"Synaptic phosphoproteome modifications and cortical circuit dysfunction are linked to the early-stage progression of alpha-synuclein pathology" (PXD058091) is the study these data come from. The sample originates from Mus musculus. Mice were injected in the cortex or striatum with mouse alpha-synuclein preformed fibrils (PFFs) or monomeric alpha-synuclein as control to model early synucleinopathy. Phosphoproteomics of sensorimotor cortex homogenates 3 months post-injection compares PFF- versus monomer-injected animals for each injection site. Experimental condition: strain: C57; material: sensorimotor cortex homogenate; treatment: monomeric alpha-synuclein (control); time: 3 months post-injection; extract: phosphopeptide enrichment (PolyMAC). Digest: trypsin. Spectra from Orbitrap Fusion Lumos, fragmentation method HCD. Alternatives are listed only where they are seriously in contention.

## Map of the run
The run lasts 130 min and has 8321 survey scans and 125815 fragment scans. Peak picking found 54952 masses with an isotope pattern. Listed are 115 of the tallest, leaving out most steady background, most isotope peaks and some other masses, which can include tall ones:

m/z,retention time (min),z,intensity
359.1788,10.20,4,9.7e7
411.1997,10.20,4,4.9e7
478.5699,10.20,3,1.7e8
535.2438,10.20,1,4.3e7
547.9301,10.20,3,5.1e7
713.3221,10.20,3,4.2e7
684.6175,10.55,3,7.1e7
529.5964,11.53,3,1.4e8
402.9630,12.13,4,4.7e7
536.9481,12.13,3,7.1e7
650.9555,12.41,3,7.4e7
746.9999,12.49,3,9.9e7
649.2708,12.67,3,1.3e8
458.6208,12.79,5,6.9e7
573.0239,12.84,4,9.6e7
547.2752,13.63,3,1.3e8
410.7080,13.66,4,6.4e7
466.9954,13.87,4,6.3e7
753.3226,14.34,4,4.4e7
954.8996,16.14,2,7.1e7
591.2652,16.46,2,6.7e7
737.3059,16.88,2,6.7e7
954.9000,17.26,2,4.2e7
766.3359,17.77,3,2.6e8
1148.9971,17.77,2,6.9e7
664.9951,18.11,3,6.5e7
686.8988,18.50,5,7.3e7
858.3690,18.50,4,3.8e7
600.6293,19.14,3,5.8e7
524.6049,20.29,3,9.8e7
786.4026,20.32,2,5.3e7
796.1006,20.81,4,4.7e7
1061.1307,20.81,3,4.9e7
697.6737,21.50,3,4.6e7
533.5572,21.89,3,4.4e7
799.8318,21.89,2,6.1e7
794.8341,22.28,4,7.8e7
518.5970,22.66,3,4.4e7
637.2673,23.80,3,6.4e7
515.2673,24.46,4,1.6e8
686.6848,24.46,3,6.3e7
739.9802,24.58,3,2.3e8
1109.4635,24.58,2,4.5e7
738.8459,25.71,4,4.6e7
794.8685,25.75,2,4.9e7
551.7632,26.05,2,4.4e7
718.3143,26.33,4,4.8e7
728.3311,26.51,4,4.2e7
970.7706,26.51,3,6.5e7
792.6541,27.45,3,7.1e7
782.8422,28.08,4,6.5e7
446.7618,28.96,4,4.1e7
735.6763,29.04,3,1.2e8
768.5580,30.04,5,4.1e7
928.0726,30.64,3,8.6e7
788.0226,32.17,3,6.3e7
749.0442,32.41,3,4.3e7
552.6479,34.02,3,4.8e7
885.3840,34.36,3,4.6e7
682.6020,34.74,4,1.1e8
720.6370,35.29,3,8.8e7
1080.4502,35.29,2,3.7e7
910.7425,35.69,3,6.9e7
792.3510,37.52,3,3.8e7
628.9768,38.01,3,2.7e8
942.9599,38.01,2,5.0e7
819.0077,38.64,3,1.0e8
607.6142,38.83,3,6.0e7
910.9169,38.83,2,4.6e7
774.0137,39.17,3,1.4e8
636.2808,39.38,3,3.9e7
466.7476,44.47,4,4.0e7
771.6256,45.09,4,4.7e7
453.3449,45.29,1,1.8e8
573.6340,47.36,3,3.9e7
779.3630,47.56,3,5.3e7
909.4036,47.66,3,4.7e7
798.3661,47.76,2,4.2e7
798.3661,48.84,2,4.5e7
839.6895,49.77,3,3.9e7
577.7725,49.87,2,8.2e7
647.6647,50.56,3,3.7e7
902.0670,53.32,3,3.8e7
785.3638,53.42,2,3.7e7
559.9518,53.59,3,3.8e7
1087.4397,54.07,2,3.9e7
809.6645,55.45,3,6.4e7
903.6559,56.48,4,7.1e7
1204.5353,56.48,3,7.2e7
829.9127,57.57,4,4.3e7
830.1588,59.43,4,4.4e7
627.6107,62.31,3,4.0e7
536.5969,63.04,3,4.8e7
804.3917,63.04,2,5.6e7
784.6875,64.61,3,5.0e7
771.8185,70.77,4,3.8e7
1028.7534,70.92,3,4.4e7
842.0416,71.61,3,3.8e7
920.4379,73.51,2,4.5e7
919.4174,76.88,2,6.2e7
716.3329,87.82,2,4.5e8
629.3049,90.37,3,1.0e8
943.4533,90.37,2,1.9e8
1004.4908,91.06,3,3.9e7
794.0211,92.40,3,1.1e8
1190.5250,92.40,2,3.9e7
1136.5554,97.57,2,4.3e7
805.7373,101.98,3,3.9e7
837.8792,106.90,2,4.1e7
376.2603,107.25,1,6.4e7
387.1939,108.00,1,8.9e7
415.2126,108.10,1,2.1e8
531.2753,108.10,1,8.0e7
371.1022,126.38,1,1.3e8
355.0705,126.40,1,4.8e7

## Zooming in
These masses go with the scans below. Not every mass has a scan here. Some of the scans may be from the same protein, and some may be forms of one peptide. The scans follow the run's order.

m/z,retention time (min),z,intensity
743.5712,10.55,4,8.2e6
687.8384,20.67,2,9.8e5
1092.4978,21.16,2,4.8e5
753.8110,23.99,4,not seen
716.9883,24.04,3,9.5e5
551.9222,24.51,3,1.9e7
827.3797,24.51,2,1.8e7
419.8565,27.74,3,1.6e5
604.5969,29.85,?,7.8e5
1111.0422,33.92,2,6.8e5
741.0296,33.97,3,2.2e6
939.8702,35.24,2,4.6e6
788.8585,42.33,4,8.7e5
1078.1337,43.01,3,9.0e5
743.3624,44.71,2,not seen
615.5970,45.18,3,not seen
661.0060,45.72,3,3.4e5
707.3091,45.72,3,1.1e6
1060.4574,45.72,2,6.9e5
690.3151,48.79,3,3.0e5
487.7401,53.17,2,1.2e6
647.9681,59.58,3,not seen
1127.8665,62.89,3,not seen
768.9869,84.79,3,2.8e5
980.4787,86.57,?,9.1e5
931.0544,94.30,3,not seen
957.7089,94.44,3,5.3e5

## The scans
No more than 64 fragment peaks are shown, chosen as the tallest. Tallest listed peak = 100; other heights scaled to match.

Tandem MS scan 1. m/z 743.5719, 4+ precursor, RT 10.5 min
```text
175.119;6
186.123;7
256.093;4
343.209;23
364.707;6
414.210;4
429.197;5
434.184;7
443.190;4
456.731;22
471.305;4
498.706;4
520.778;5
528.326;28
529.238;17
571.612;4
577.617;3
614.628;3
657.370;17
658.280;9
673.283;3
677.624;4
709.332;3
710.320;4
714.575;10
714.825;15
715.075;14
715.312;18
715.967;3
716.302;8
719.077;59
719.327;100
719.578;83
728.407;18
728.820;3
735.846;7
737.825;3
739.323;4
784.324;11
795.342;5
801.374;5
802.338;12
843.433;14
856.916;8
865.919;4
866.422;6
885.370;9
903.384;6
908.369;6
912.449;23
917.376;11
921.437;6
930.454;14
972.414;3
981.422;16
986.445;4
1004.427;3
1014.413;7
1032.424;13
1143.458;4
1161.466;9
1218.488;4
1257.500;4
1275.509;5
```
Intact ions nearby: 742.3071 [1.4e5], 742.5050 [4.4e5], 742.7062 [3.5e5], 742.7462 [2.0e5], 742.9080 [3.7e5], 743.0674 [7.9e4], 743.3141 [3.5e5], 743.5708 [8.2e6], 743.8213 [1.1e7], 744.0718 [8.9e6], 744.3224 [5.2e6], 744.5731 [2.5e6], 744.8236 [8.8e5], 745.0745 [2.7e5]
Ranking:
* QQAC(+57.02)SRRGTES(+79.97)C(+57.02)AAVGHPAAGSS(+79.97)PAAAR (outside chance)
* QQAC(+57.02)S(+79.97)RRGTESC(+57.02)AAVGHPAAGSS(+79.97)PAAAR (outside chance)
* QQAC(+57.02)SRRGT(+79.97)ESC(+57.02)AAVGHPAAGSS(+79.97)PAAAR (outside chance)
Too few site-determining ions to place the modification firmly.
Source protein: DNA polymerase theta (Polq, Q3U1F8), if the peptide is right
Fragment ions (best match): 175.119: y1+ | 434.184: y9++ | 719.077: p-H3PO4++++ | 719.327: p-H3PO4++++ 13C | 719.578: p-H3PO4++++ 13C2 | 735.846: y16++ | 737.825: b13-H3PO4++ | 739.323: y7+ | 1014.413: y20++

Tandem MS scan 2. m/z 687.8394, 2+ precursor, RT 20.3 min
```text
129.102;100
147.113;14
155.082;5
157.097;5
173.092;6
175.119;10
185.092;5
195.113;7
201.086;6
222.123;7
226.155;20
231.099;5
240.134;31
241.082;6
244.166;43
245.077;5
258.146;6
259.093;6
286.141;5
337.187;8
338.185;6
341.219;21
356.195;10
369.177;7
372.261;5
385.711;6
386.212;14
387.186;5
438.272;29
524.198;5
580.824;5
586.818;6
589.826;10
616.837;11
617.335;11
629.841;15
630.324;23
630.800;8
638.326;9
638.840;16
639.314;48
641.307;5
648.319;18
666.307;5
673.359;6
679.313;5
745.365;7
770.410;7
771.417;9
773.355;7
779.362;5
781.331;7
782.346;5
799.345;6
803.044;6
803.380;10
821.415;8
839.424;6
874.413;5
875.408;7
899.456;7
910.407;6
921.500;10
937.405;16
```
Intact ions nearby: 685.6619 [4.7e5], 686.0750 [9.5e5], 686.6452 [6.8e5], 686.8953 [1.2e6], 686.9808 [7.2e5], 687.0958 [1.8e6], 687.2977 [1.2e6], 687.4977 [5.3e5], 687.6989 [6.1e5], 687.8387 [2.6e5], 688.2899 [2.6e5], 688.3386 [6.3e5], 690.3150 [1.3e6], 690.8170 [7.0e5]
Ranking:
* KGTS(+79.97)PGSELPPPK (favoured)
* KGT(+79.97)SPGSELPPPK (outside chance)
Too few site-determining ions to place the modification firmly.
Source protein: Protein PRRC2A (Prrc2a, Q7TSC1)
Fragment ions (best match): 129.102: y1-H2O+ | 147.113: y1+ | 226.155: y2-H2O+ | 244.166: y2+ | 341.219: y3+ | 356.195: b4-H3PO4+ | 387.186: internal GSEL | 438.272: y4+ | 839.424: b9-H3PO4+ | 921.500: y9+ | 937.405: b9+

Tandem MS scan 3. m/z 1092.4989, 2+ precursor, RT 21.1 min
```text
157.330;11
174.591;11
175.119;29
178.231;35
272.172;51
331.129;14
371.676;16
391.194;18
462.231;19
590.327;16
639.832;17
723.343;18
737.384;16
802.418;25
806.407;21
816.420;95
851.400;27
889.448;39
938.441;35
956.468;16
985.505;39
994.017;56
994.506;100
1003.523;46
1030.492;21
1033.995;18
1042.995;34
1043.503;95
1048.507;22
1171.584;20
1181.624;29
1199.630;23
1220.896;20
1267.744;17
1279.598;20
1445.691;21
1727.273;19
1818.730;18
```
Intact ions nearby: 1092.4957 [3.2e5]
Ranking:
* LPSSPASPS(+79.97)PKGT(+79.97)PEKASER isolated at M+1 (probable)
Source protein: Band 4.1-like protein 1 (Epb41l1, Q9Z2H5)
Fragment ions: 175.119: y1+ | 391.194: y3+ | 462.231: y4+ | 590.327: y5+ | 723.343: y13-H3PO4++ | 737.384: b8+ | 806.407: b9-H3PO4+ | 816.420: y7+ | 1181.624: y11-H3PO4+ | 1279.598: y11+ | 1445.691: y13-H3PO4+

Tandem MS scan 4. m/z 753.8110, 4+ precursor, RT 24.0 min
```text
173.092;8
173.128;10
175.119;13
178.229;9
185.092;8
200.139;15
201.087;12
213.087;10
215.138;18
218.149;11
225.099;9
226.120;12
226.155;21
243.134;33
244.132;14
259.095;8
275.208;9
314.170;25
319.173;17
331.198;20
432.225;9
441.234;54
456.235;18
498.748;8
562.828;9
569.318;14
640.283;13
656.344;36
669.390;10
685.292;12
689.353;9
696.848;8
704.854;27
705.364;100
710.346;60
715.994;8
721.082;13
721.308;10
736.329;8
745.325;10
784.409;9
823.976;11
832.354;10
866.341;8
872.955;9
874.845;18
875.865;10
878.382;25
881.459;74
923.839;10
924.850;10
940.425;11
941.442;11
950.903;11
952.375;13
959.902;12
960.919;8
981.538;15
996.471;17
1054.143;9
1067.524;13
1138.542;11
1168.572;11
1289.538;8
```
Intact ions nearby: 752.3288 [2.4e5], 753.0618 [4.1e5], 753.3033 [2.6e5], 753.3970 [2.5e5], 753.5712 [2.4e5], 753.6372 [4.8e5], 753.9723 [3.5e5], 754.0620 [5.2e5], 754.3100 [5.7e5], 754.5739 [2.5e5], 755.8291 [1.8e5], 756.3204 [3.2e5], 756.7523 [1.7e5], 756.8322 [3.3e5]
Ranking:
* EMQDKAESES(+79.97)DGQAEETADPQSLHSGR (uncertain)
* EMQDKAES(+79.97)ESDGQAEETADPQSLHSGR (uncertain)
Too few site-determining ions to place the modification firmly.
Source protein: Eukaryotic translation initiation factor 4 gamma 3 (Eif4g3, Q80XI3)
Fragment ions (best match): 175.119: y1+ | 319.173: y3+ | 432.225: y8-H2O++ | 441.234: y8++ | 456.235: y4+ | 498.748: y9++ | 569.318: y5+ | 656.344: y6+ | 685.292: b6-H2O+ | 784.409: y7+ | 832.354: b7+ | 881.459: y8+ | 1067.524: y10+ | 1168.572: y11+

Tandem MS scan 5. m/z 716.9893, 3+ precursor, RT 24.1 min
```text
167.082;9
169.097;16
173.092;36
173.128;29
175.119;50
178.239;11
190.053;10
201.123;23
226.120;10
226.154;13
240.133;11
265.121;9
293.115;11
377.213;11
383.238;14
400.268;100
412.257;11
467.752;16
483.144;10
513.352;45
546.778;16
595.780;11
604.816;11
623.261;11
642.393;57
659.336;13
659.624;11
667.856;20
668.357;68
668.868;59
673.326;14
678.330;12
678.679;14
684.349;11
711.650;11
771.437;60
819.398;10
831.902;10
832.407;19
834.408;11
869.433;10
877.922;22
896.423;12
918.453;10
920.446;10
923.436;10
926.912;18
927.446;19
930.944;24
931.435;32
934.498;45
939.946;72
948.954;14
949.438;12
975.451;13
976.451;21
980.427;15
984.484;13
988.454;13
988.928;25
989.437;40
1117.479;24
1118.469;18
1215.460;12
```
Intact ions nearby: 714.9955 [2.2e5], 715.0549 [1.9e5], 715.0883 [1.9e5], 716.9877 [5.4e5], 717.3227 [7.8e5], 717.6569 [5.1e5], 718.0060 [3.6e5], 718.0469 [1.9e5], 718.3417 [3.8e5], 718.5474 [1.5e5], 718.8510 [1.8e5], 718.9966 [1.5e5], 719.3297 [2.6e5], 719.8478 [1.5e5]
Ranking:
* TASETRS(+79.97)EGSEYEEIPKR (uncertain)
* TASETRSEGS(+79.97)EYEEIPKR (outside chance)
* TASET(+79.97)RSEGSEYEEIPKR (outside chance)
Too few site-determining ions to place the modification firmly.
Source protein: Protein PRRC2A (Prrc2a, Q7TSC1)
Fragment ions (best match): 173.092: b2+ | 175.119: y1+ | 226.154: internal PK | 293.115: internal EY | 377.213: y6-H2O++ | 383.238: y3-NH3+ | 400.268: y3+ | 467.752: y7++ | 513.352: y4+ | 595.780: y10-NH3++ | 642.393: y5+ | 659.624: y16+++ | 771.437: y6+ | 831.902: y14-H3PO4++ | 832.407: y14-H3PO4++ 13C | 896.423: y15-H3PO4++ | 934.498: y7+ | 939.946: y16-H3PO4++ | 975.451: y17-H3PO4++ | 980.427: y16-NH3++ | 988.928: y16++ | 989.437: y16++ 13C | 1117.479: b11-H3PO4+ | 1215.460: b11+

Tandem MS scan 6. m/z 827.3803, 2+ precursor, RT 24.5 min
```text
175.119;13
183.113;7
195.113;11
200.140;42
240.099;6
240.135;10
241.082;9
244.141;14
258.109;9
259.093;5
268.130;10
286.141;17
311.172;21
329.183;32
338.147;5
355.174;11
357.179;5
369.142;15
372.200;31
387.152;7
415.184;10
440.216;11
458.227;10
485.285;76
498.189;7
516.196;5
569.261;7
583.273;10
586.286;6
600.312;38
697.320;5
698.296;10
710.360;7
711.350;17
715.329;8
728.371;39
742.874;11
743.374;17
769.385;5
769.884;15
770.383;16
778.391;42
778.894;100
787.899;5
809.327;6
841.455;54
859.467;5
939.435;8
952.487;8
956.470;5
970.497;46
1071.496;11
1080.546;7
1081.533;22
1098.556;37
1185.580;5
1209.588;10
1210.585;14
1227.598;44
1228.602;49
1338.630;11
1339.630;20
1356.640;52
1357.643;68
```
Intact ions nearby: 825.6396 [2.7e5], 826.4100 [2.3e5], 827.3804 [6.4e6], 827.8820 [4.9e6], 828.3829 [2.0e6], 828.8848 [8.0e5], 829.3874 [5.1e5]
Ranking:
* AKEEQELQDIQS(+79.97)R (secure)
Source protein: Neuronal membrane glycoprotein M6-b (Gpm6b, P35803)
Fragment ions: 175.119: y1+ | 183.113: b2-NH3+ | 200.140: b2+ | 240.099: internal EQ-H2O | 241.082: internal EE-H2O | 244.141: y2-H3PO4+ | 258.109: internal EQ | 259.093: internal EE | 311.172: b3-H2O+ | 329.183: b3+ | 357.179: internal LQD | 369.142: internal EEQ-H2O | 372.200: y3-H3PO4+ | 387.152: internal EEQ | 440.216: b4-H2O+ | 458.227: b4+ | 485.285: y4-H3PO4+ | 516.196: internal EEQE | 569.261: b5-NH3+ | 586.286: b5+ | 600.312: y5-H3PO4+ | 697.320: b6-H2O+ | 698.296: y5+ | 715.329: b6+ | 728.371: y6-H3PO4+ | 742.874: y12-H3PO4++ | 743.374: y12-H3PO4++ 13C | 778.391: p-H3PO4++ | 809.327: y6-NH3+ | 841.455: y7-H3PO4+ | 939.435: y7+ | 956.470: b8+ | 970.497: y8-H3PO4+ | 1071.496: b9+ | 1098.556: y9-H3PO4+ | 1227.598: y10-H3PO4+ | 1228.602: y10-H3PO4+ 13C | 1356.640: y11-H3PO4+ | 1357.643: y11-H3PO4+ 13C

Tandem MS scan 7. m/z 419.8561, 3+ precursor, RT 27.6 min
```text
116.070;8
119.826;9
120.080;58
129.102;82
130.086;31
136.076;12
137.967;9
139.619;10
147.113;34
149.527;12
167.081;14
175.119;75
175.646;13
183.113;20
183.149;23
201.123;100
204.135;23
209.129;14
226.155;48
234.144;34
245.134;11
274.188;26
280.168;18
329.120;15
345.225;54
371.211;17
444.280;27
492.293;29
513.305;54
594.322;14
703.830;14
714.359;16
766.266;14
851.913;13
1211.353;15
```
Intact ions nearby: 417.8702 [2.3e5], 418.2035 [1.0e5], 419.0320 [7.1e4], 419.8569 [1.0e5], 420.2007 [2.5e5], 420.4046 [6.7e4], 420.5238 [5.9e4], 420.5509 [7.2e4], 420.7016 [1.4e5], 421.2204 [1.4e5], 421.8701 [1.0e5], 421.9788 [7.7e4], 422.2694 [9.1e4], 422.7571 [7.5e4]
Ranking:
* KPS(+79.97)DEEFAVR (secure)
Source protein: Rho guanine nucleotide exchange factor 7 (Arhgef7, Q9ES28)
Fragment ions: 120.080: imm. F | 175.119: y1+ | 209.129: b2-NH3+ | 226.155: b2+ | 274.188: y2+ | 345.225: y3+ | 492.293: y4+ | 766.266: b6+

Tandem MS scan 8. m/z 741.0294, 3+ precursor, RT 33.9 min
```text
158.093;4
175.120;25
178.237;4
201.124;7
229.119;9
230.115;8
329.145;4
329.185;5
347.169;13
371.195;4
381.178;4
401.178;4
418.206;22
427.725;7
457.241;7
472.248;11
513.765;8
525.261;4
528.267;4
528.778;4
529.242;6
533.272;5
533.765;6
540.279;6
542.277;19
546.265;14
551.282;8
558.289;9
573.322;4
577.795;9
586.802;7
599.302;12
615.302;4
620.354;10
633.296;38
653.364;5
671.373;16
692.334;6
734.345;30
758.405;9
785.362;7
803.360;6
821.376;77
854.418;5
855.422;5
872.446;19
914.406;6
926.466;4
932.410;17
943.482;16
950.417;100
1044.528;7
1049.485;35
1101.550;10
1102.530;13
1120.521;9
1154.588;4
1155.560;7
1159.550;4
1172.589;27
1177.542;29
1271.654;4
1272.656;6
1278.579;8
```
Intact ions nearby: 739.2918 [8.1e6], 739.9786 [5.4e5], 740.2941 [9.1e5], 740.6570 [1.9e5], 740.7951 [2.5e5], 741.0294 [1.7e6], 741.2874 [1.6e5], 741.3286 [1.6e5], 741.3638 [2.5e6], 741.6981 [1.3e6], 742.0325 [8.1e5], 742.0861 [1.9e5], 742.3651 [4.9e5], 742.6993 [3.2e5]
Ranking:
* KAEGATLSNATGAVESTSQAGDR (secure)
Source protein: Protein kinase C and casein kinase substrate in neurons protein 1 (Pacsin1, Q61644)
Fragment ions: 158.093: y1-NH3+ | 175.120: y1+ | 201.124: internal LS | 229.119: b5++ | 230.115: internal GAT | 329.145: internal AEGA | 329.185: b3+ | 347.169: y3+ | 371.195: b8-NH3++ | 401.178: y4-NH3+ | 418.206: y4+ | 427.725: b9-H2O++ | 457.241: b5+ | 472.248: b10++ | 513.765: b11-H2O++ | 529.242: y5-NH3+ | 540.279: b6-H2O+ | 542.277: b12-H2O++ | 546.265: y5+ | 551.282: b12++ | 558.289: b6+ | 577.795: b13-H2O++ | 586.802: b13++ | 633.296: y6+ | 653.364: b7-H2O+ | 671.373: b7+ | 692.334: b15-NH3++ | 734.345: y7+ | 758.405: b8+ | 803.360: y8-H2O+ | 821.376: y8+ | 855.422: b9-NH3+ | 872.446: b9+ | 926.466: b10-NH3+ | 932.410: y9-H2O+ | 943.482: b10+ | 950.417: y9+ | 1044.528: b11+ | 1049.485: y10+ | 1101.550: b12+ | 1102.530: y11-H2O+ | 1120.521: y11+ | 1154.588: b13-H2O+ | 1155.560: b13-NH3+ | 1159.550: y12-H2O+ | 1172.589: b13+ | 1177.542: y12+ | 1271.654: b14+ | 1272.656: b14+ 13C | 1278.579: y13+

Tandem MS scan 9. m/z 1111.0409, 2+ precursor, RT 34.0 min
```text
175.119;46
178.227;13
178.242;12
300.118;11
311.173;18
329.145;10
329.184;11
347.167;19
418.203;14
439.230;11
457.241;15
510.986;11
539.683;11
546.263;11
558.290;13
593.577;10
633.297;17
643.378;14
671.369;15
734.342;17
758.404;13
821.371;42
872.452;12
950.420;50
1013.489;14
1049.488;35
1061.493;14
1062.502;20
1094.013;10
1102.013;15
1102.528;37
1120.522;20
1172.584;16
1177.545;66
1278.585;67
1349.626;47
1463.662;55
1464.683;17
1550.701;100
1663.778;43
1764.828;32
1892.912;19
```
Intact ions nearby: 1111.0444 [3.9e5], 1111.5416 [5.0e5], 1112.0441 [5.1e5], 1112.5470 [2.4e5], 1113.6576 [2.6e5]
Same neutral mass as scan 8, at another charge and at about the same time. The peaks in common include that scan's y6+, y7+, y8+, y9+, y10+, y11+, y12+ and y13+.
Ranking:
* KAEGATLSNATGAVESTSQAGDR (secure)
Source protein: Protein kinase C and casein kinase substrate in neurons protein 1 (Pacsin1, Q61644)
Fragment ions: 175.119: y1+ | 311.173: b3-H2O+ | 329.145: internal AEGA | 329.184: b3+ | 347.167: y3+ | 418.203: y4+ | 439.230: b5-H2O+ | 457.241: b5+ | 546.263: y5+ | 558.290: b6+ | 633.297: y6+ | 643.378: a7+ | 671.369: b7+ | 734.342: y7+ | 758.404: b8+ | 821.371: y8+ | 872.452: b9+ | 950.420: y9+ | 1049.488: y10+ | 1102.013: p-H2O++ | 1102.528: p-NH3++ | 1120.522: y11+ | 1172.584: b13+ | 1177.545: y12+ | 1278.585: y13+ | 1349.626: y14+ | 1463.662: y15+ | 1550.701: y16+ | 1663.778: y17+ | 1764.828: y18+ | 1892.912: y20+

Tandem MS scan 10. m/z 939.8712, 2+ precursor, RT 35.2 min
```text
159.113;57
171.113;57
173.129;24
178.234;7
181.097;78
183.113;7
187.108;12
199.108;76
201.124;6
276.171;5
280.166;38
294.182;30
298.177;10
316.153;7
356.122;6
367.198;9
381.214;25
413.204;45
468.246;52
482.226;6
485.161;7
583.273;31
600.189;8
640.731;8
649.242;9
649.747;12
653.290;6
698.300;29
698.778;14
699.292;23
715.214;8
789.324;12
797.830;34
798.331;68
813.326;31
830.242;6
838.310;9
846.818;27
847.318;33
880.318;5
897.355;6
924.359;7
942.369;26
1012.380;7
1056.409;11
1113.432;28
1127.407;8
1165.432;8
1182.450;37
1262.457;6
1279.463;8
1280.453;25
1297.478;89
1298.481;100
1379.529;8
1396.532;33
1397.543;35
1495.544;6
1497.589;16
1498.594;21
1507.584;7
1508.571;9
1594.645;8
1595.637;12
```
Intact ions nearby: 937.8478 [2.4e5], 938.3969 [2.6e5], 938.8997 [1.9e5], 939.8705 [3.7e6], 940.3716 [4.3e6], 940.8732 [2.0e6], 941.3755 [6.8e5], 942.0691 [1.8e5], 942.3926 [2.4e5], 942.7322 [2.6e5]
Ranking:
* SVPTVDS(+79.97)GNEDDDSSFK (secure)
Source protein: Eukaryotic translation initiation factor 5B (Eif5b, Q05D44)
Fragment ions: 159.113: a2+ | 171.113: internal PT-CO | 173.129: internal TV-CO | 181.097: internal PT-H2O | 183.113: internal TV-H2O | 187.108: b2+ | 199.108: internal PT | 201.124: internal TV | 276.171: y2-H2O+ | 280.166: internal VPT-H2O | 294.182: y2+ | 298.177: internal VPT | 316.153: internal TVD | 367.198: b4-H2O+ | 381.214: y3+ | 413.204: internal PTVD | 468.246: y4+ | 583.273: y5+ | 649.242: y12-H3PO4++ | 649.747: y12-H3PO4++ 13C | 698.300: y6+ | 698.778: y13-H3PO4++ | 797.830: y15-H3PO4++ | 813.326: y7+ | 838.310: y15-NH3++ | 846.818: y15++ | 847.318: y15++ 13C | 924.359: y8-H2O+ | 942.369: y8+ | 1056.409: y9+ | 1113.432: y10+ | 1182.450: y11-H3PO4+ | 1297.478: y12-H3PO4+ | 1298.481: y12-H3PO4+ 13C | 1497.589: y14-H3PO4+ | 1498.594: y14-H3PO4+ 13C | 1594.645: y15-H3PO4+ | 1595.637: y15-H3PO4+ 13C

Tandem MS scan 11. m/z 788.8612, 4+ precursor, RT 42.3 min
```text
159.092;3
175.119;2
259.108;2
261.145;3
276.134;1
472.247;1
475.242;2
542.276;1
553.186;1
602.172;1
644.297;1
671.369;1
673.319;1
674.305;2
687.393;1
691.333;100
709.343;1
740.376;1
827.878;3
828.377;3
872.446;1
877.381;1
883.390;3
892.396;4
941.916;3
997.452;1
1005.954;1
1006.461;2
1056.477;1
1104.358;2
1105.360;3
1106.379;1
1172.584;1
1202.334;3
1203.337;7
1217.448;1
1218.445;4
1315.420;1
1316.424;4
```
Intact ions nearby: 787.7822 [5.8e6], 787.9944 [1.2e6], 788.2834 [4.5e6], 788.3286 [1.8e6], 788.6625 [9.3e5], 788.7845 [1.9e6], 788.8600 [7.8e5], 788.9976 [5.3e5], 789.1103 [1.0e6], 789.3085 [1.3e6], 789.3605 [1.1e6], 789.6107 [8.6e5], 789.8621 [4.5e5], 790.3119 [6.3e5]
Ranking:
* KAEGATLSNATGAVES(+79.97)TSQAGDRGSVSSYDR (outside chance)
* KAEGATLSNATGAVESTSQAGDRGSVS(+79.97)SYDR (outside chance)
* KAEGATLSNATGAVESTSQAGDRGSVSS(+79.97)YDR (outside chance)
* KAEGATLSNATGAVESTSQAGDRGS(+79.97)VSSYDR (outside chance)
Too few site-determining ions to place the modification firmly.
Source protein: Protein kinase C and casein kinase substrate in neurons protein 1 (Pacsin1, Q61644), if the peptide is right
Fragment ions (best match): 175.119: y1+ | 472.247: b10++ | 542.276: b12-H2O++ | 671.369: b7+ | 827.878: y16-H3PO4++ | 828.377: y16-H3PO4++ 13C | 872.446: b9+ | 892.396: y17-H3PO4++ | 941.916: y18-H3PO4++ | 997.452: b21-H2O++ | 1005.954: y20-H3PO4++ | 1006.461: b21++ | 1056.477: y21-H3PO4++ | 1172.584: b13+

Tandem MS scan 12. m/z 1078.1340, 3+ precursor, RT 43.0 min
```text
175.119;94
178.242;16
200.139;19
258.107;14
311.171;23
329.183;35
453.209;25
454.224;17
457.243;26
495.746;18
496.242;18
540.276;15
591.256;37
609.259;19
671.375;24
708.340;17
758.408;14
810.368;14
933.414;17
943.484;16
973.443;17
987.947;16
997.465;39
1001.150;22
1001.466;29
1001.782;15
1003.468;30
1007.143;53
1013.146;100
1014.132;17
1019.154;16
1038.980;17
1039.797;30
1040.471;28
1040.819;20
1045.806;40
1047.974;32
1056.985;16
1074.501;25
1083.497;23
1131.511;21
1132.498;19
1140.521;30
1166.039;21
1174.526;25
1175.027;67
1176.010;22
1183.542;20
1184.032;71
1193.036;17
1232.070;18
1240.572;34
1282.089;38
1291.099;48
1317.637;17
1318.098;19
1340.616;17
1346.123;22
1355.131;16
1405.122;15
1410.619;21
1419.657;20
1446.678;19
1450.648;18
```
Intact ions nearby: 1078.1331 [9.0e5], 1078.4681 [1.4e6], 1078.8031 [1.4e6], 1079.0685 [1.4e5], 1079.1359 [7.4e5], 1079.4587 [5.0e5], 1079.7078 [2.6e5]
Ranking:
* KAEGATLSNATGAVESTSQAGDRGS(+79.97)VSS(+79.97)YDR (outside chance)
* KAEGATLSNATGAVESTS(+79.97)QAGDRGSVSS(+79.97)YDR (outside chance)
* KAEGATLSNATGAVES(+79.97)TSQAGDRGSVSS(+79.97)YDR (outside chance)
* KAEGATLSNATGAVESTSQAGDRGS(+79.97)VS(+79.97)SYDR (outside chance)
Too few site-determining ions to place the modification firmly.
Source protein: Protein kinase C and casein kinase substrate in neurons protein 1 (Pacsin1, Q61644), if the peptide is right
Fragment ions (best match): 175.119: y1+ | 200.139: b2+ | 311.171: b3-H2O+ | 329.183: b3+ | 453.209: y3+ | 457.243: b5+ | 540.276: b6-H2O+ | 609.259: y5-H3PO4+ | 671.375: b7+ | 708.340: y6-H3PO4+ | 758.408: b8+ | 943.484: b10+

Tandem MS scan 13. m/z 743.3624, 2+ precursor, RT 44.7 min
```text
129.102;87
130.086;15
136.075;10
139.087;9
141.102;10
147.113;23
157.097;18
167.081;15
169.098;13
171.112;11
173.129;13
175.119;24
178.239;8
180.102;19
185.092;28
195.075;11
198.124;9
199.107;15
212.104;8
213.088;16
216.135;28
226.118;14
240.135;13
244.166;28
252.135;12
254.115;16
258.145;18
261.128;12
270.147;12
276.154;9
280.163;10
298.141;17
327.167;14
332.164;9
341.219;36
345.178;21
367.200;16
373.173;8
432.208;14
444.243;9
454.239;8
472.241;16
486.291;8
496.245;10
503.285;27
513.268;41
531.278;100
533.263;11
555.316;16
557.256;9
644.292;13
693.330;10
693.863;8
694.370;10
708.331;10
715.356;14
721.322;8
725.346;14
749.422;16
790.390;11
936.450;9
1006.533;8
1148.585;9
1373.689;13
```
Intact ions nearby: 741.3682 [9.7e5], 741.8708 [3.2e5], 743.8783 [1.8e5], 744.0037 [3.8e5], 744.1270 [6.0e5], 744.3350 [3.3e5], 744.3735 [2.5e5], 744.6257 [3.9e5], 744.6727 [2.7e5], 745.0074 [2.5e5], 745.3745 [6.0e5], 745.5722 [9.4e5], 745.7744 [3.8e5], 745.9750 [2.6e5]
Ranking: none found

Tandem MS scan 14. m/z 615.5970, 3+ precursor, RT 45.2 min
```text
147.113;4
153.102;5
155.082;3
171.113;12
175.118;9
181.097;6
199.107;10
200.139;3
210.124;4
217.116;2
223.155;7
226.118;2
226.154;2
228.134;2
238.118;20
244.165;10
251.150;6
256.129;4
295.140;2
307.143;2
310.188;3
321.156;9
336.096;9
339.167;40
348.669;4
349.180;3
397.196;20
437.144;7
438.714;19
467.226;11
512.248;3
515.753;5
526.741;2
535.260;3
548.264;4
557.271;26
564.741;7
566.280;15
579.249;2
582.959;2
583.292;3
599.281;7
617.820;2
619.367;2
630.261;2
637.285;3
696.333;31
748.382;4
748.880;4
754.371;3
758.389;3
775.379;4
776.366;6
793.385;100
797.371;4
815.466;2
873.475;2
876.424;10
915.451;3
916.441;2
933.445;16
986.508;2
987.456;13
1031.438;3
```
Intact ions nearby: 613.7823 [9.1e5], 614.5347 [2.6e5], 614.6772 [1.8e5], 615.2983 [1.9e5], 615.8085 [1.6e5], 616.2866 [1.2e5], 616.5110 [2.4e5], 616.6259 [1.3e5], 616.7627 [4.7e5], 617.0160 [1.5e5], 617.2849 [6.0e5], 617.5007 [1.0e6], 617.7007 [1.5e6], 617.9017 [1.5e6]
Ranking:
* SPAAPGQSPTGS(+79.97)VC(+57.02)YER isolated at M+1 (outside chance)
* S(+79.97)PAAPGQSPTGSVC(+57.02)YER isolated at M+1 (outside chance)
* SPAAPGQSPT(+79.97)GSVC(+57.02)YER isolated at M+1 (outside chance)
Too few site-determining ions to place the modification firmly.
Source protein: Cold shock domain-containing protein E1 (Csde1, Q91W50), if the peptide is right
Fragment ions (best match): 175.118: y1+ | 226.118: internal APG | 228.134: a3+ | 238.118: b3-H2O+ | 256.129: b3+ | 467.226: y3+ | 696.333: b8+ | 775.379: b9-H2O+ | 776.366: b9-NH3+ | 793.385: b9+ | 876.424: b10-H2O+ | 933.445: b11-H2O+

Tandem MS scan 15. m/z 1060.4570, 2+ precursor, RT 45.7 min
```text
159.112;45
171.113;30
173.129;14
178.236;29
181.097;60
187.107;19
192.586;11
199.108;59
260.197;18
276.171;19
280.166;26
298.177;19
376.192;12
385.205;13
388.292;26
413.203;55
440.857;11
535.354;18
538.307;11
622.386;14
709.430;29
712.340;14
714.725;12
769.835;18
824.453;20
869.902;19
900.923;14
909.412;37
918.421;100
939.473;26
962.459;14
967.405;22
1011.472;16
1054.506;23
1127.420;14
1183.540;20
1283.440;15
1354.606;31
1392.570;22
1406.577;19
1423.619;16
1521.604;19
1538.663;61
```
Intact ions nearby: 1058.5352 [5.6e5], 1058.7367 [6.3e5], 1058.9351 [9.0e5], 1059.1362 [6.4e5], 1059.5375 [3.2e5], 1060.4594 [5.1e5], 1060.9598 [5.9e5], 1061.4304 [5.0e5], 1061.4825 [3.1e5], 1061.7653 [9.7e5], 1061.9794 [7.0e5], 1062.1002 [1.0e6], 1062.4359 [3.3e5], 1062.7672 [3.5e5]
Relative to scan 10, this peptide measures about 241.17 Da heavier. The peaks in common include that scan's b2+. Moved by the same mass: that scan's y2+ to 535.354 (y4+ here), y3+ to 622.386 (y5+ here), y4+ to 709.430 (y6+ here), y5+ to 824.453 (y7+ here), y6+ to 939.473 (y8+ here).
Ranking:
* SVPTVDS(+79.97)GNEDDDSSFKIK (secure)
Source protein: Eukaryotic translation initiation factor 5B (Eif5b, Q05D44)
Fragment ions: 159.112: a2+ | 171.113: internal PT-CO | 181.097: internal PT-H2O | 187.107: b2+ | 199.108: internal PT | 260.197: y2+ | 276.171: internal FK | 280.166: internal VPT-H2O | 298.177: internal VPT | 385.205: b4+ | 388.292: y3+ | 413.203: internal PTVD | 535.354: y4+ | 622.386: y5+ | 709.430: y6+ | 769.835: y14-H3PO4++ | 824.453: y7+ | 869.902: y16-H3PO4++ | 918.421: y17-H3PO4++ | 939.473: y8+ | 967.405: y17++ | 1011.472: p-H3PO4++ | 1054.506: y9+ | 1183.540: y10+ | 1354.606: y12+ | 1423.619: y13-H3PO4+ | 1521.604: y13+ | 1538.663: y14-H3PO4+

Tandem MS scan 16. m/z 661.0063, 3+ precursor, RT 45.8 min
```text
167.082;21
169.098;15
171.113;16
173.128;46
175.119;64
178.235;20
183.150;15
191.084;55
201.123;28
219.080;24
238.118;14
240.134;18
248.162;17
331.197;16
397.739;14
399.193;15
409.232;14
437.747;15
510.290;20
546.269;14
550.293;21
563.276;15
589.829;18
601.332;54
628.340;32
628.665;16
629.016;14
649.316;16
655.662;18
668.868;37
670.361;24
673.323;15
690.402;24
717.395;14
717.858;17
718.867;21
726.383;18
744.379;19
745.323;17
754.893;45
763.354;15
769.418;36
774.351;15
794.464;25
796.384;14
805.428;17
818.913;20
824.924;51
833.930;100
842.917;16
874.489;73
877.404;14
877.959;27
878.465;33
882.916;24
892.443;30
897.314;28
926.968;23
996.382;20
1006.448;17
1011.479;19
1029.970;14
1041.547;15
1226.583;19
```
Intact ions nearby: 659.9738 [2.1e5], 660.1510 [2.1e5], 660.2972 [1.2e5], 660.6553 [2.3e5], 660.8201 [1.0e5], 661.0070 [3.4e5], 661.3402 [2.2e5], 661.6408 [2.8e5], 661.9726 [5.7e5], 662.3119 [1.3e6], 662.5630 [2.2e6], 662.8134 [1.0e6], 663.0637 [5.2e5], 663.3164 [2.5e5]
Ranking:
* KSLESPLSSGKVS(+79.97)PESIR (probable)
Source protein: Protein turtle homolog B (Igsf9b, E9PZ19)
Fragment ions: 175.119: y1+ | 601.332: y5+ | 628.340: p-H3PO4+++ | 670.361: y6-H3PO4+ | 718.867: y13++ | 754.893: b15-H3PO4++ | 769.418: y7-H3PO4+ | 877.959: y17-H3PO4++ | 878.465: y17-H3PO4++ 13C | 926.968: y17++ | 1226.583: y11+

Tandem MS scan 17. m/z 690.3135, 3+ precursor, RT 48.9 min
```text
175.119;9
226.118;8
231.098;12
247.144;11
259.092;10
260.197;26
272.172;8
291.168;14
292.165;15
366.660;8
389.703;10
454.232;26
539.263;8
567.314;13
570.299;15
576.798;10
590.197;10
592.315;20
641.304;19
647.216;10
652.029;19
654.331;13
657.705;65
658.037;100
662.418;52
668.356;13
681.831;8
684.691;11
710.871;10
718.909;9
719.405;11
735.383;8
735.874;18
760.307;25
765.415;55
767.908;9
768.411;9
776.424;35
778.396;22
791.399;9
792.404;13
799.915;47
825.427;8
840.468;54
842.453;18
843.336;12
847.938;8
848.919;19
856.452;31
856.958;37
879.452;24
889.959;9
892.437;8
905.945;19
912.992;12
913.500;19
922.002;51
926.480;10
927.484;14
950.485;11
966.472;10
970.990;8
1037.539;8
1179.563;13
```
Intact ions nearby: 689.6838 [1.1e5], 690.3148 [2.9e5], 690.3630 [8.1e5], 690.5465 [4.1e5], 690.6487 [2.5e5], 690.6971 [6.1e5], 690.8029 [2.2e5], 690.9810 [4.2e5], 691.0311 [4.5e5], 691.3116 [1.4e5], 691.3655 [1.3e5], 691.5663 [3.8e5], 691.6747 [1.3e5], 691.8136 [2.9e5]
Ranking:
* AHSVN(+0.98)GIT(+79.97)EEANPTIYSGK (favoured)
Source protein: Cold shock domain-containing protein E1 (Csde1, Q91W50), if the peptide is right
Fragment ions: 291.168: y3+ | 454.232: y4+ | 567.314: y5+ | 668.356: y6+ | 765.415: y7+ | 843.336: b8-H2O+ | 879.452: y8+ | 950.485: y9+

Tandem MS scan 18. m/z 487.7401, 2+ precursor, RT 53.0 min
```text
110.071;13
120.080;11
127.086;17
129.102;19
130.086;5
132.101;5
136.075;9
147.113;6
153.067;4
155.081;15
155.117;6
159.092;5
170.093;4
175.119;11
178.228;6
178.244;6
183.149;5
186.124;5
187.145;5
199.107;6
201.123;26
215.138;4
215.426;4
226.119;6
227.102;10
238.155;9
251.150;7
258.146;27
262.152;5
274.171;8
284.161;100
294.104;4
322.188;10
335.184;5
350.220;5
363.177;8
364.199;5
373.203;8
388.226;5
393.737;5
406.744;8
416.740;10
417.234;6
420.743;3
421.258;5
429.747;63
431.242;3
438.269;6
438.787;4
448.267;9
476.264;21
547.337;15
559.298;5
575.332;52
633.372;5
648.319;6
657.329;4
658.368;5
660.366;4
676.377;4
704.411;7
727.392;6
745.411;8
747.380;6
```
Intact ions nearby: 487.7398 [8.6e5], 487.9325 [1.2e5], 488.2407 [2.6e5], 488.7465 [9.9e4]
Ranking:
* GPAHLVTS(+79.97)L (secure)
Source protein: Adhesion G protein-coupled receptor L3 (Adgrl3, Q80TS3)
Fragment ions: 110.071: imm. H | 127.086: a2+ | 132.101: y1+ | 155.081: b2+ | 201.123: y2-H3PO4+ | 226.119: b3+ | 322.188: internal AHL | 335.184: a4+ | 350.220: internal HLV | 363.177: b4+ | 373.203: b8-H3PO4++ | 421.258: internal AHLV | 448.267: a5+ | 476.264: b5+ | 547.337: a6+ | 575.332: b6+ | 658.368: b7-H2O+ | 676.377: b7+ | 745.411: b8-H3PO4+

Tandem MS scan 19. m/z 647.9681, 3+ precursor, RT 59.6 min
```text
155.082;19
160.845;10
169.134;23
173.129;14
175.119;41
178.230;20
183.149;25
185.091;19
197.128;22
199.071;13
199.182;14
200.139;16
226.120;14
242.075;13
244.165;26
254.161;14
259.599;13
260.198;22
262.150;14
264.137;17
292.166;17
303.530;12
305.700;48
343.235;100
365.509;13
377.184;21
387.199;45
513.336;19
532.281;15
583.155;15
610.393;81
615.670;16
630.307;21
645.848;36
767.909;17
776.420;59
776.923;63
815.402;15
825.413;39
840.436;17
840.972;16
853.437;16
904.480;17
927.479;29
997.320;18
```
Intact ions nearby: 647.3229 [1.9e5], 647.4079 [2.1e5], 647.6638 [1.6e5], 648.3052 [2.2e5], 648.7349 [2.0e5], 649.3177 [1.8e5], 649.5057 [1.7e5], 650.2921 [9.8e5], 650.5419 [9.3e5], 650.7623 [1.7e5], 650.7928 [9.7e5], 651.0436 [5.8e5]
Ranking:
* AKFS(+79.97)IGSDEDDSPGLPVK (uncertain)
* AKFSIGS(+79.97)DEDDSPGLPVK (outside chance)
Too few site-determining ions to place the modification firmly.
Source protein: Anion exchange protein 3 (Slc4a3, P16283)
Fragment ions (best match): 200.139: b2+ | 305.700: y6++ | 343.235: y3+ | 513.336: y5+ | 610.393: y6+ | 927.479: y9+

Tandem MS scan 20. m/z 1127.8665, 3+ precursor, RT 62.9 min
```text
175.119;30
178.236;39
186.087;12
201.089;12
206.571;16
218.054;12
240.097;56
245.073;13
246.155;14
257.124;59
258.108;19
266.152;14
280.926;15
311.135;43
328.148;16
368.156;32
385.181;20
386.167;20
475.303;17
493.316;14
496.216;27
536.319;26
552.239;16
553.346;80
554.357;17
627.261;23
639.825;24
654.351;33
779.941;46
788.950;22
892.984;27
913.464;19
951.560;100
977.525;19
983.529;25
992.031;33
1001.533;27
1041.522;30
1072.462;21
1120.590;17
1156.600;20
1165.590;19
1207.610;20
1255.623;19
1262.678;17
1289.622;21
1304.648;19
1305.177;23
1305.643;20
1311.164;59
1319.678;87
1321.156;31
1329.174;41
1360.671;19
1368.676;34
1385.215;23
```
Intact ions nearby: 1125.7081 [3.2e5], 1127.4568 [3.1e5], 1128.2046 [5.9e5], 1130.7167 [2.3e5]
Ranking:
* EQAGQMPETAAGEPTPEPPRTSS(+79.97)PTSLPPLAR isolated at M+1 (favoured)
* EQAGQMPETAAGEPTPEPPRTS(+79.97)SPTSLPPLAR isolated at M+1 (outside chance)
* EQAGQMPETAAGEPTPEPPRT(+79.97)SSPTSLPPLAR isolated at M+1 (outside chance)
Too few site-determining ions to place the modification firmly.
Source protein: Eukaryotic translation initiation factor 4 gamma 3 (Eif4g3, Q80XI3)
Fragment ions (best match): 175.119: y1+ | 186.087: internal GQ | 240.097: b2-H2O+ | 246.155: y2+ | 257.124: internal QAG | 258.108: b2+ | 311.135: b3-H2O+ | 328.148: internal PET | 368.156: b4-H2O+ | 385.181: internal QAGQ | 386.167: b4+ | 496.216: b5-H2O+ | 536.319: y5-NH3+ | 553.346: y5+ | 627.261: b6-H2O+ | 779.941: y15-H3PO4++ | 892.984: y17-H3PO4++ | 951.560: y9+ | 992.031: y19-H3PO4++ | 1120.590: y22-H3PO4++ | 1255.623: y24++ | 1289.622: y12-NH3+ | 1319.678: y26-H3PO4++ | 1368.676: y26++

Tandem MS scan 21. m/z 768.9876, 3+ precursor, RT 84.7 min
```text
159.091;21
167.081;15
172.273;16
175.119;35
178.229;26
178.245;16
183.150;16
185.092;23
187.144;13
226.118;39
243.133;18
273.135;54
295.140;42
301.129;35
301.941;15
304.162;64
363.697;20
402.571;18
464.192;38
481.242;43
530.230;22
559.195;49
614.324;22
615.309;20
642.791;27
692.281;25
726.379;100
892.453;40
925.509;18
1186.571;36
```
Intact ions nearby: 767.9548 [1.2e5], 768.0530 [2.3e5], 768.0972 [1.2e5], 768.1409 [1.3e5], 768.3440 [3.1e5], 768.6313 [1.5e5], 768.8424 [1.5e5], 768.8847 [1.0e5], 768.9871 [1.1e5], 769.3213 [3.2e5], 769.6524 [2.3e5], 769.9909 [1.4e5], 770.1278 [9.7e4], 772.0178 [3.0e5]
Ranking:
* NWYQSMIPQS(+79.97)PS(+79.97)PPLDER (probable)
Source protein: Phosphodiesterase (Pde4b, B1AWC9)
Fragment ions: 159.091: imm. W | 175.119: y1+ | 226.118: internal PQ | 273.135: a2+ | 301.129: b2+ | 304.162: y2+ | 363.697: y6++ | 464.192: b3+ | 530.230: y9-H3PO4++ | 642.791: y11-H3PO4++ | 726.379: y6+ | 892.453: y8-H3PO4+

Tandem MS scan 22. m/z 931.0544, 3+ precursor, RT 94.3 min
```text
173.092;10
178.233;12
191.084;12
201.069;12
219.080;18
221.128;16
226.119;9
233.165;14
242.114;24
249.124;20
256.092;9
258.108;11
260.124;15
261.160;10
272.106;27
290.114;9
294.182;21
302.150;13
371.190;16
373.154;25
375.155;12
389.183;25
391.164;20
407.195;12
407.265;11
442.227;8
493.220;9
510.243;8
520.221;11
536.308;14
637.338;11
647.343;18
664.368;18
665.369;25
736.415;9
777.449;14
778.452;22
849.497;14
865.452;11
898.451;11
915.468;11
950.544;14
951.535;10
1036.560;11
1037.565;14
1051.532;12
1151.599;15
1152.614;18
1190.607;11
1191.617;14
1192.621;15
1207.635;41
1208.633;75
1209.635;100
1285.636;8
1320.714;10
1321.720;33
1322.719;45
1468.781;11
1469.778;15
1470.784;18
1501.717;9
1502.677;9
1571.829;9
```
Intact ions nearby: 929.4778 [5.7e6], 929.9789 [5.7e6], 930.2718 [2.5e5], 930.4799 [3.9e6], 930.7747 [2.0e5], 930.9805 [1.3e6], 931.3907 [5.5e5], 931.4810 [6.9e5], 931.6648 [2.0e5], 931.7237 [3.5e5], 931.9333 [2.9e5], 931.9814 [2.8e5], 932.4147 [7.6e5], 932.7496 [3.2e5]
Ranking:
* (+42.01)-S(+79.97)GSYDEASEEITDSFWEVGNYKR (uncertain)
* (+42.01)-SGSYDEAS(+79.97)EEITDSFWEVGNYKR (outside chance)
* (+42.01)-SGS(+79.97)YDEASEEITDSFWEVGNYKR (outside chance)
* (+42.01)-SGSY(+79.97)DEASEEITDSFWEVGNYKR (outside chance)
Too few site-determining ions to place the modification firmly.
Source protein: Protein kinase C and casein kinase substrate in neurons protein 1 (Pacsin1, Q61644)
Fragment ions (best match): 256.092: b3-H3PO4+ | 637.338: y5+ | 736.415: y6+ | 865.452: y7+ | 1051.532: y8+ | 1285.636: y10+ | 1501.717: y12+

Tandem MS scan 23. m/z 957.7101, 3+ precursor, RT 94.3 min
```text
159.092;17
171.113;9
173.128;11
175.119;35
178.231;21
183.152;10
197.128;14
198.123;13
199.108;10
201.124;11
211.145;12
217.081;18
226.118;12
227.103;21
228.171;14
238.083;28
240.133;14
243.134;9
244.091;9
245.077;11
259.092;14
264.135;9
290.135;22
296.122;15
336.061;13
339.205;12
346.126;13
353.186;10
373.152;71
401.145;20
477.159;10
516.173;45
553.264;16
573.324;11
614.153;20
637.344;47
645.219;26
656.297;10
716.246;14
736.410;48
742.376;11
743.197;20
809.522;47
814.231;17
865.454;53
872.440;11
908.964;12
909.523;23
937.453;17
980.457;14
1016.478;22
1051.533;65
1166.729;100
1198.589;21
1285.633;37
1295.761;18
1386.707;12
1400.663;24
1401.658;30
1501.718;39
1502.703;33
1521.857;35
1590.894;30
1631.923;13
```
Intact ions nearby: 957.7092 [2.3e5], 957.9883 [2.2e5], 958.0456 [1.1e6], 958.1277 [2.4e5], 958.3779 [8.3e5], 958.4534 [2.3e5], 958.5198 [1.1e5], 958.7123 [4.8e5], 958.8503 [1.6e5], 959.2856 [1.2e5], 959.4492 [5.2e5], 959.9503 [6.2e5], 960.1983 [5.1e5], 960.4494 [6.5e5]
Ranking:
* (+42.01)-S(+79.97)GS(+79.97)YDEASEEITDSFWEVGNYKR (probable)
* (+42.01)-S(+79.97)GSY(+79.97)DEASEEITDSFWEVGNYKR (outside chance)
Too few site-determining ions to place the modification firmly.
Source protein: Protein kinase C and casein kinase substrate in neurons protein 1 (Pacsin1, Q61644)
Fragment ions (best match): 159.092: imm. W | 175.119: y1+ | 336.061: b3-H3PO4+ | 346.126: internal SEE | 614.153: b5-H3PO4+ | 637.344: y5+ | 736.410: y6+ | 743.197: b6-H3PO4+ | 814.231: b7-H3PO4+ | 865.454: y7+ | 980.457: y16++ | 1051.533: y8+ | 1285.633: y10+ | 1400.663: y11+ | 1401.658: y11+ 13C | 1501.718: y12+

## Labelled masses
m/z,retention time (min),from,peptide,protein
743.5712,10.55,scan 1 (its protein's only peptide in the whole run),QQAC(+57.02)SRRGTES(+79.97)C(+57.02)AAVGHPAAGSS(+79.97)PAAAR (only a guess),"Polq, if the peptide is right (rests on one peptide)"
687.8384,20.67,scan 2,KGTS(+79.97)PGSELPPPK (site uncertain),Prrc2a
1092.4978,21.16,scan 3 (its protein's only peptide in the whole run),LPSSPASPS(+79.97)PKGT(+79.97)PEKASER isolated at M+1,Epb41l1 (rests on one peptide)
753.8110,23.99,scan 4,EMQDKAESES(+79.97)DGQAEETADPQSLHSGR (site uncertain),Eif4g3
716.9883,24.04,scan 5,TASETRS(+79.97)EGSEYEEIPKR (site uncertain),Prrc2a
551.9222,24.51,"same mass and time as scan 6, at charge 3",AKEEQELQDIQS(+79.97)R,Gpm6b
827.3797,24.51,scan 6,AKEEQELQDIQS(+79.97)R,Gpm6b
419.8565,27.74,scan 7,KPS(+79.97)DEEFAVR,Arhgef7
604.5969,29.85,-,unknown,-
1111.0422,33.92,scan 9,KAEGATLSNATGAVESTSQAGDR,Pacsin1
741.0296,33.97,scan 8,KAEGATLSNATGAVESTSQAGDR,Pacsin1
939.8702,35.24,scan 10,SVPTVDS(+79.97)GNEDDDSSFK,Eif5b
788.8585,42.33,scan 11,KAEGATLSNATGAVES(+79.97)TSQAGDRGSVSSYDR (only a guess),"Pacsin1, if the peptide is right"
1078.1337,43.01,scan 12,KAEGATLSNATGAVESTSQAGDRGS(+79.97)VSS(+79.97)YDR (only a guess),"Pacsin1, if the peptide is right"
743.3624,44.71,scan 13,unknown,-
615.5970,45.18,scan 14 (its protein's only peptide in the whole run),SPAAPGQSPTGS(+79.97)VC(+57.02)YER isolated at M+1 (only a guess),"Csde1, if the peptide is right (rests on one peptide)"
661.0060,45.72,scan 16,KSLESPLSSGKVS(+79.97)PESIR,Igsf9b
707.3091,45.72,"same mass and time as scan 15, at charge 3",SVPTVDS(+79.97)GNEDDDSSFKIK,Eif5b
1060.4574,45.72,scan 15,SVPTVDS(+79.97)GNEDDDSSFKIK,Eif5b
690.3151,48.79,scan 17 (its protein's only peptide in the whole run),AHSVN(+0.98)GIT(+79.97)EEANPTIYSGK (uncertain),"Csde1, if the peptide is right (rests on one peptide)"
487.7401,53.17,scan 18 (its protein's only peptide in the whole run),GPAHLVTS(+79.97)L,Adgrl3 (rests on one peptide)
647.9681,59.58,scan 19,AKFS(+79.97)IGSDEDDSPGLPVK (site uncertain),Slc4a3
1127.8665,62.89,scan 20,EQAGQMPETAAGEPTPEPPRTSS(+79.97)PTSLPPLAR isolated at M+1 (site uncertain),Eif4g3
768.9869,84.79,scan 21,NWYQSMIPQS(+79.97)PS(+79.97)PPLDER,Pde4b
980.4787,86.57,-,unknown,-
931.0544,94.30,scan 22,(+42.01)-S(+79.97)GSYDEASEEITDSFWEVGNYKR (site uncertain),Pacsin1
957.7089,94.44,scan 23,(+42.01)-S(+79.97)GS(+79.97)YDEASEEITDSFWEVGNYKR (site uncertain),Pacsin1

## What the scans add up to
- Scans 2 and 5: 2 peptides of Protein PRRC2A (Prrc2a, Q7TSC1). These scans cover residues 375-387 and 1081-1098 of its 2158 residues.
- Scans 4 and 20: 2 peptides of Eukaryotic translation initiation factor 4 gamma 3 (Eif4g3, Q80XI3). These scans cover residues 245-276 and 463-489 of its 1579 residues.
- Scans 8, 9, 22 and 23: 2 peptides of Protein kinase C and casein kinase substrate in neurons protein 1 (Pacsin1, Q61644). These scans cover residues 2-24 and 319-341 of its 441 residues. Scans 11 and 12 may belong here too.
- Scans 10 and 15: 2 peptides of Eukaryotic translation initiation factor 5B (Eif5b, Q05D44). These scans cover residues 209-227 of its 1216 residues.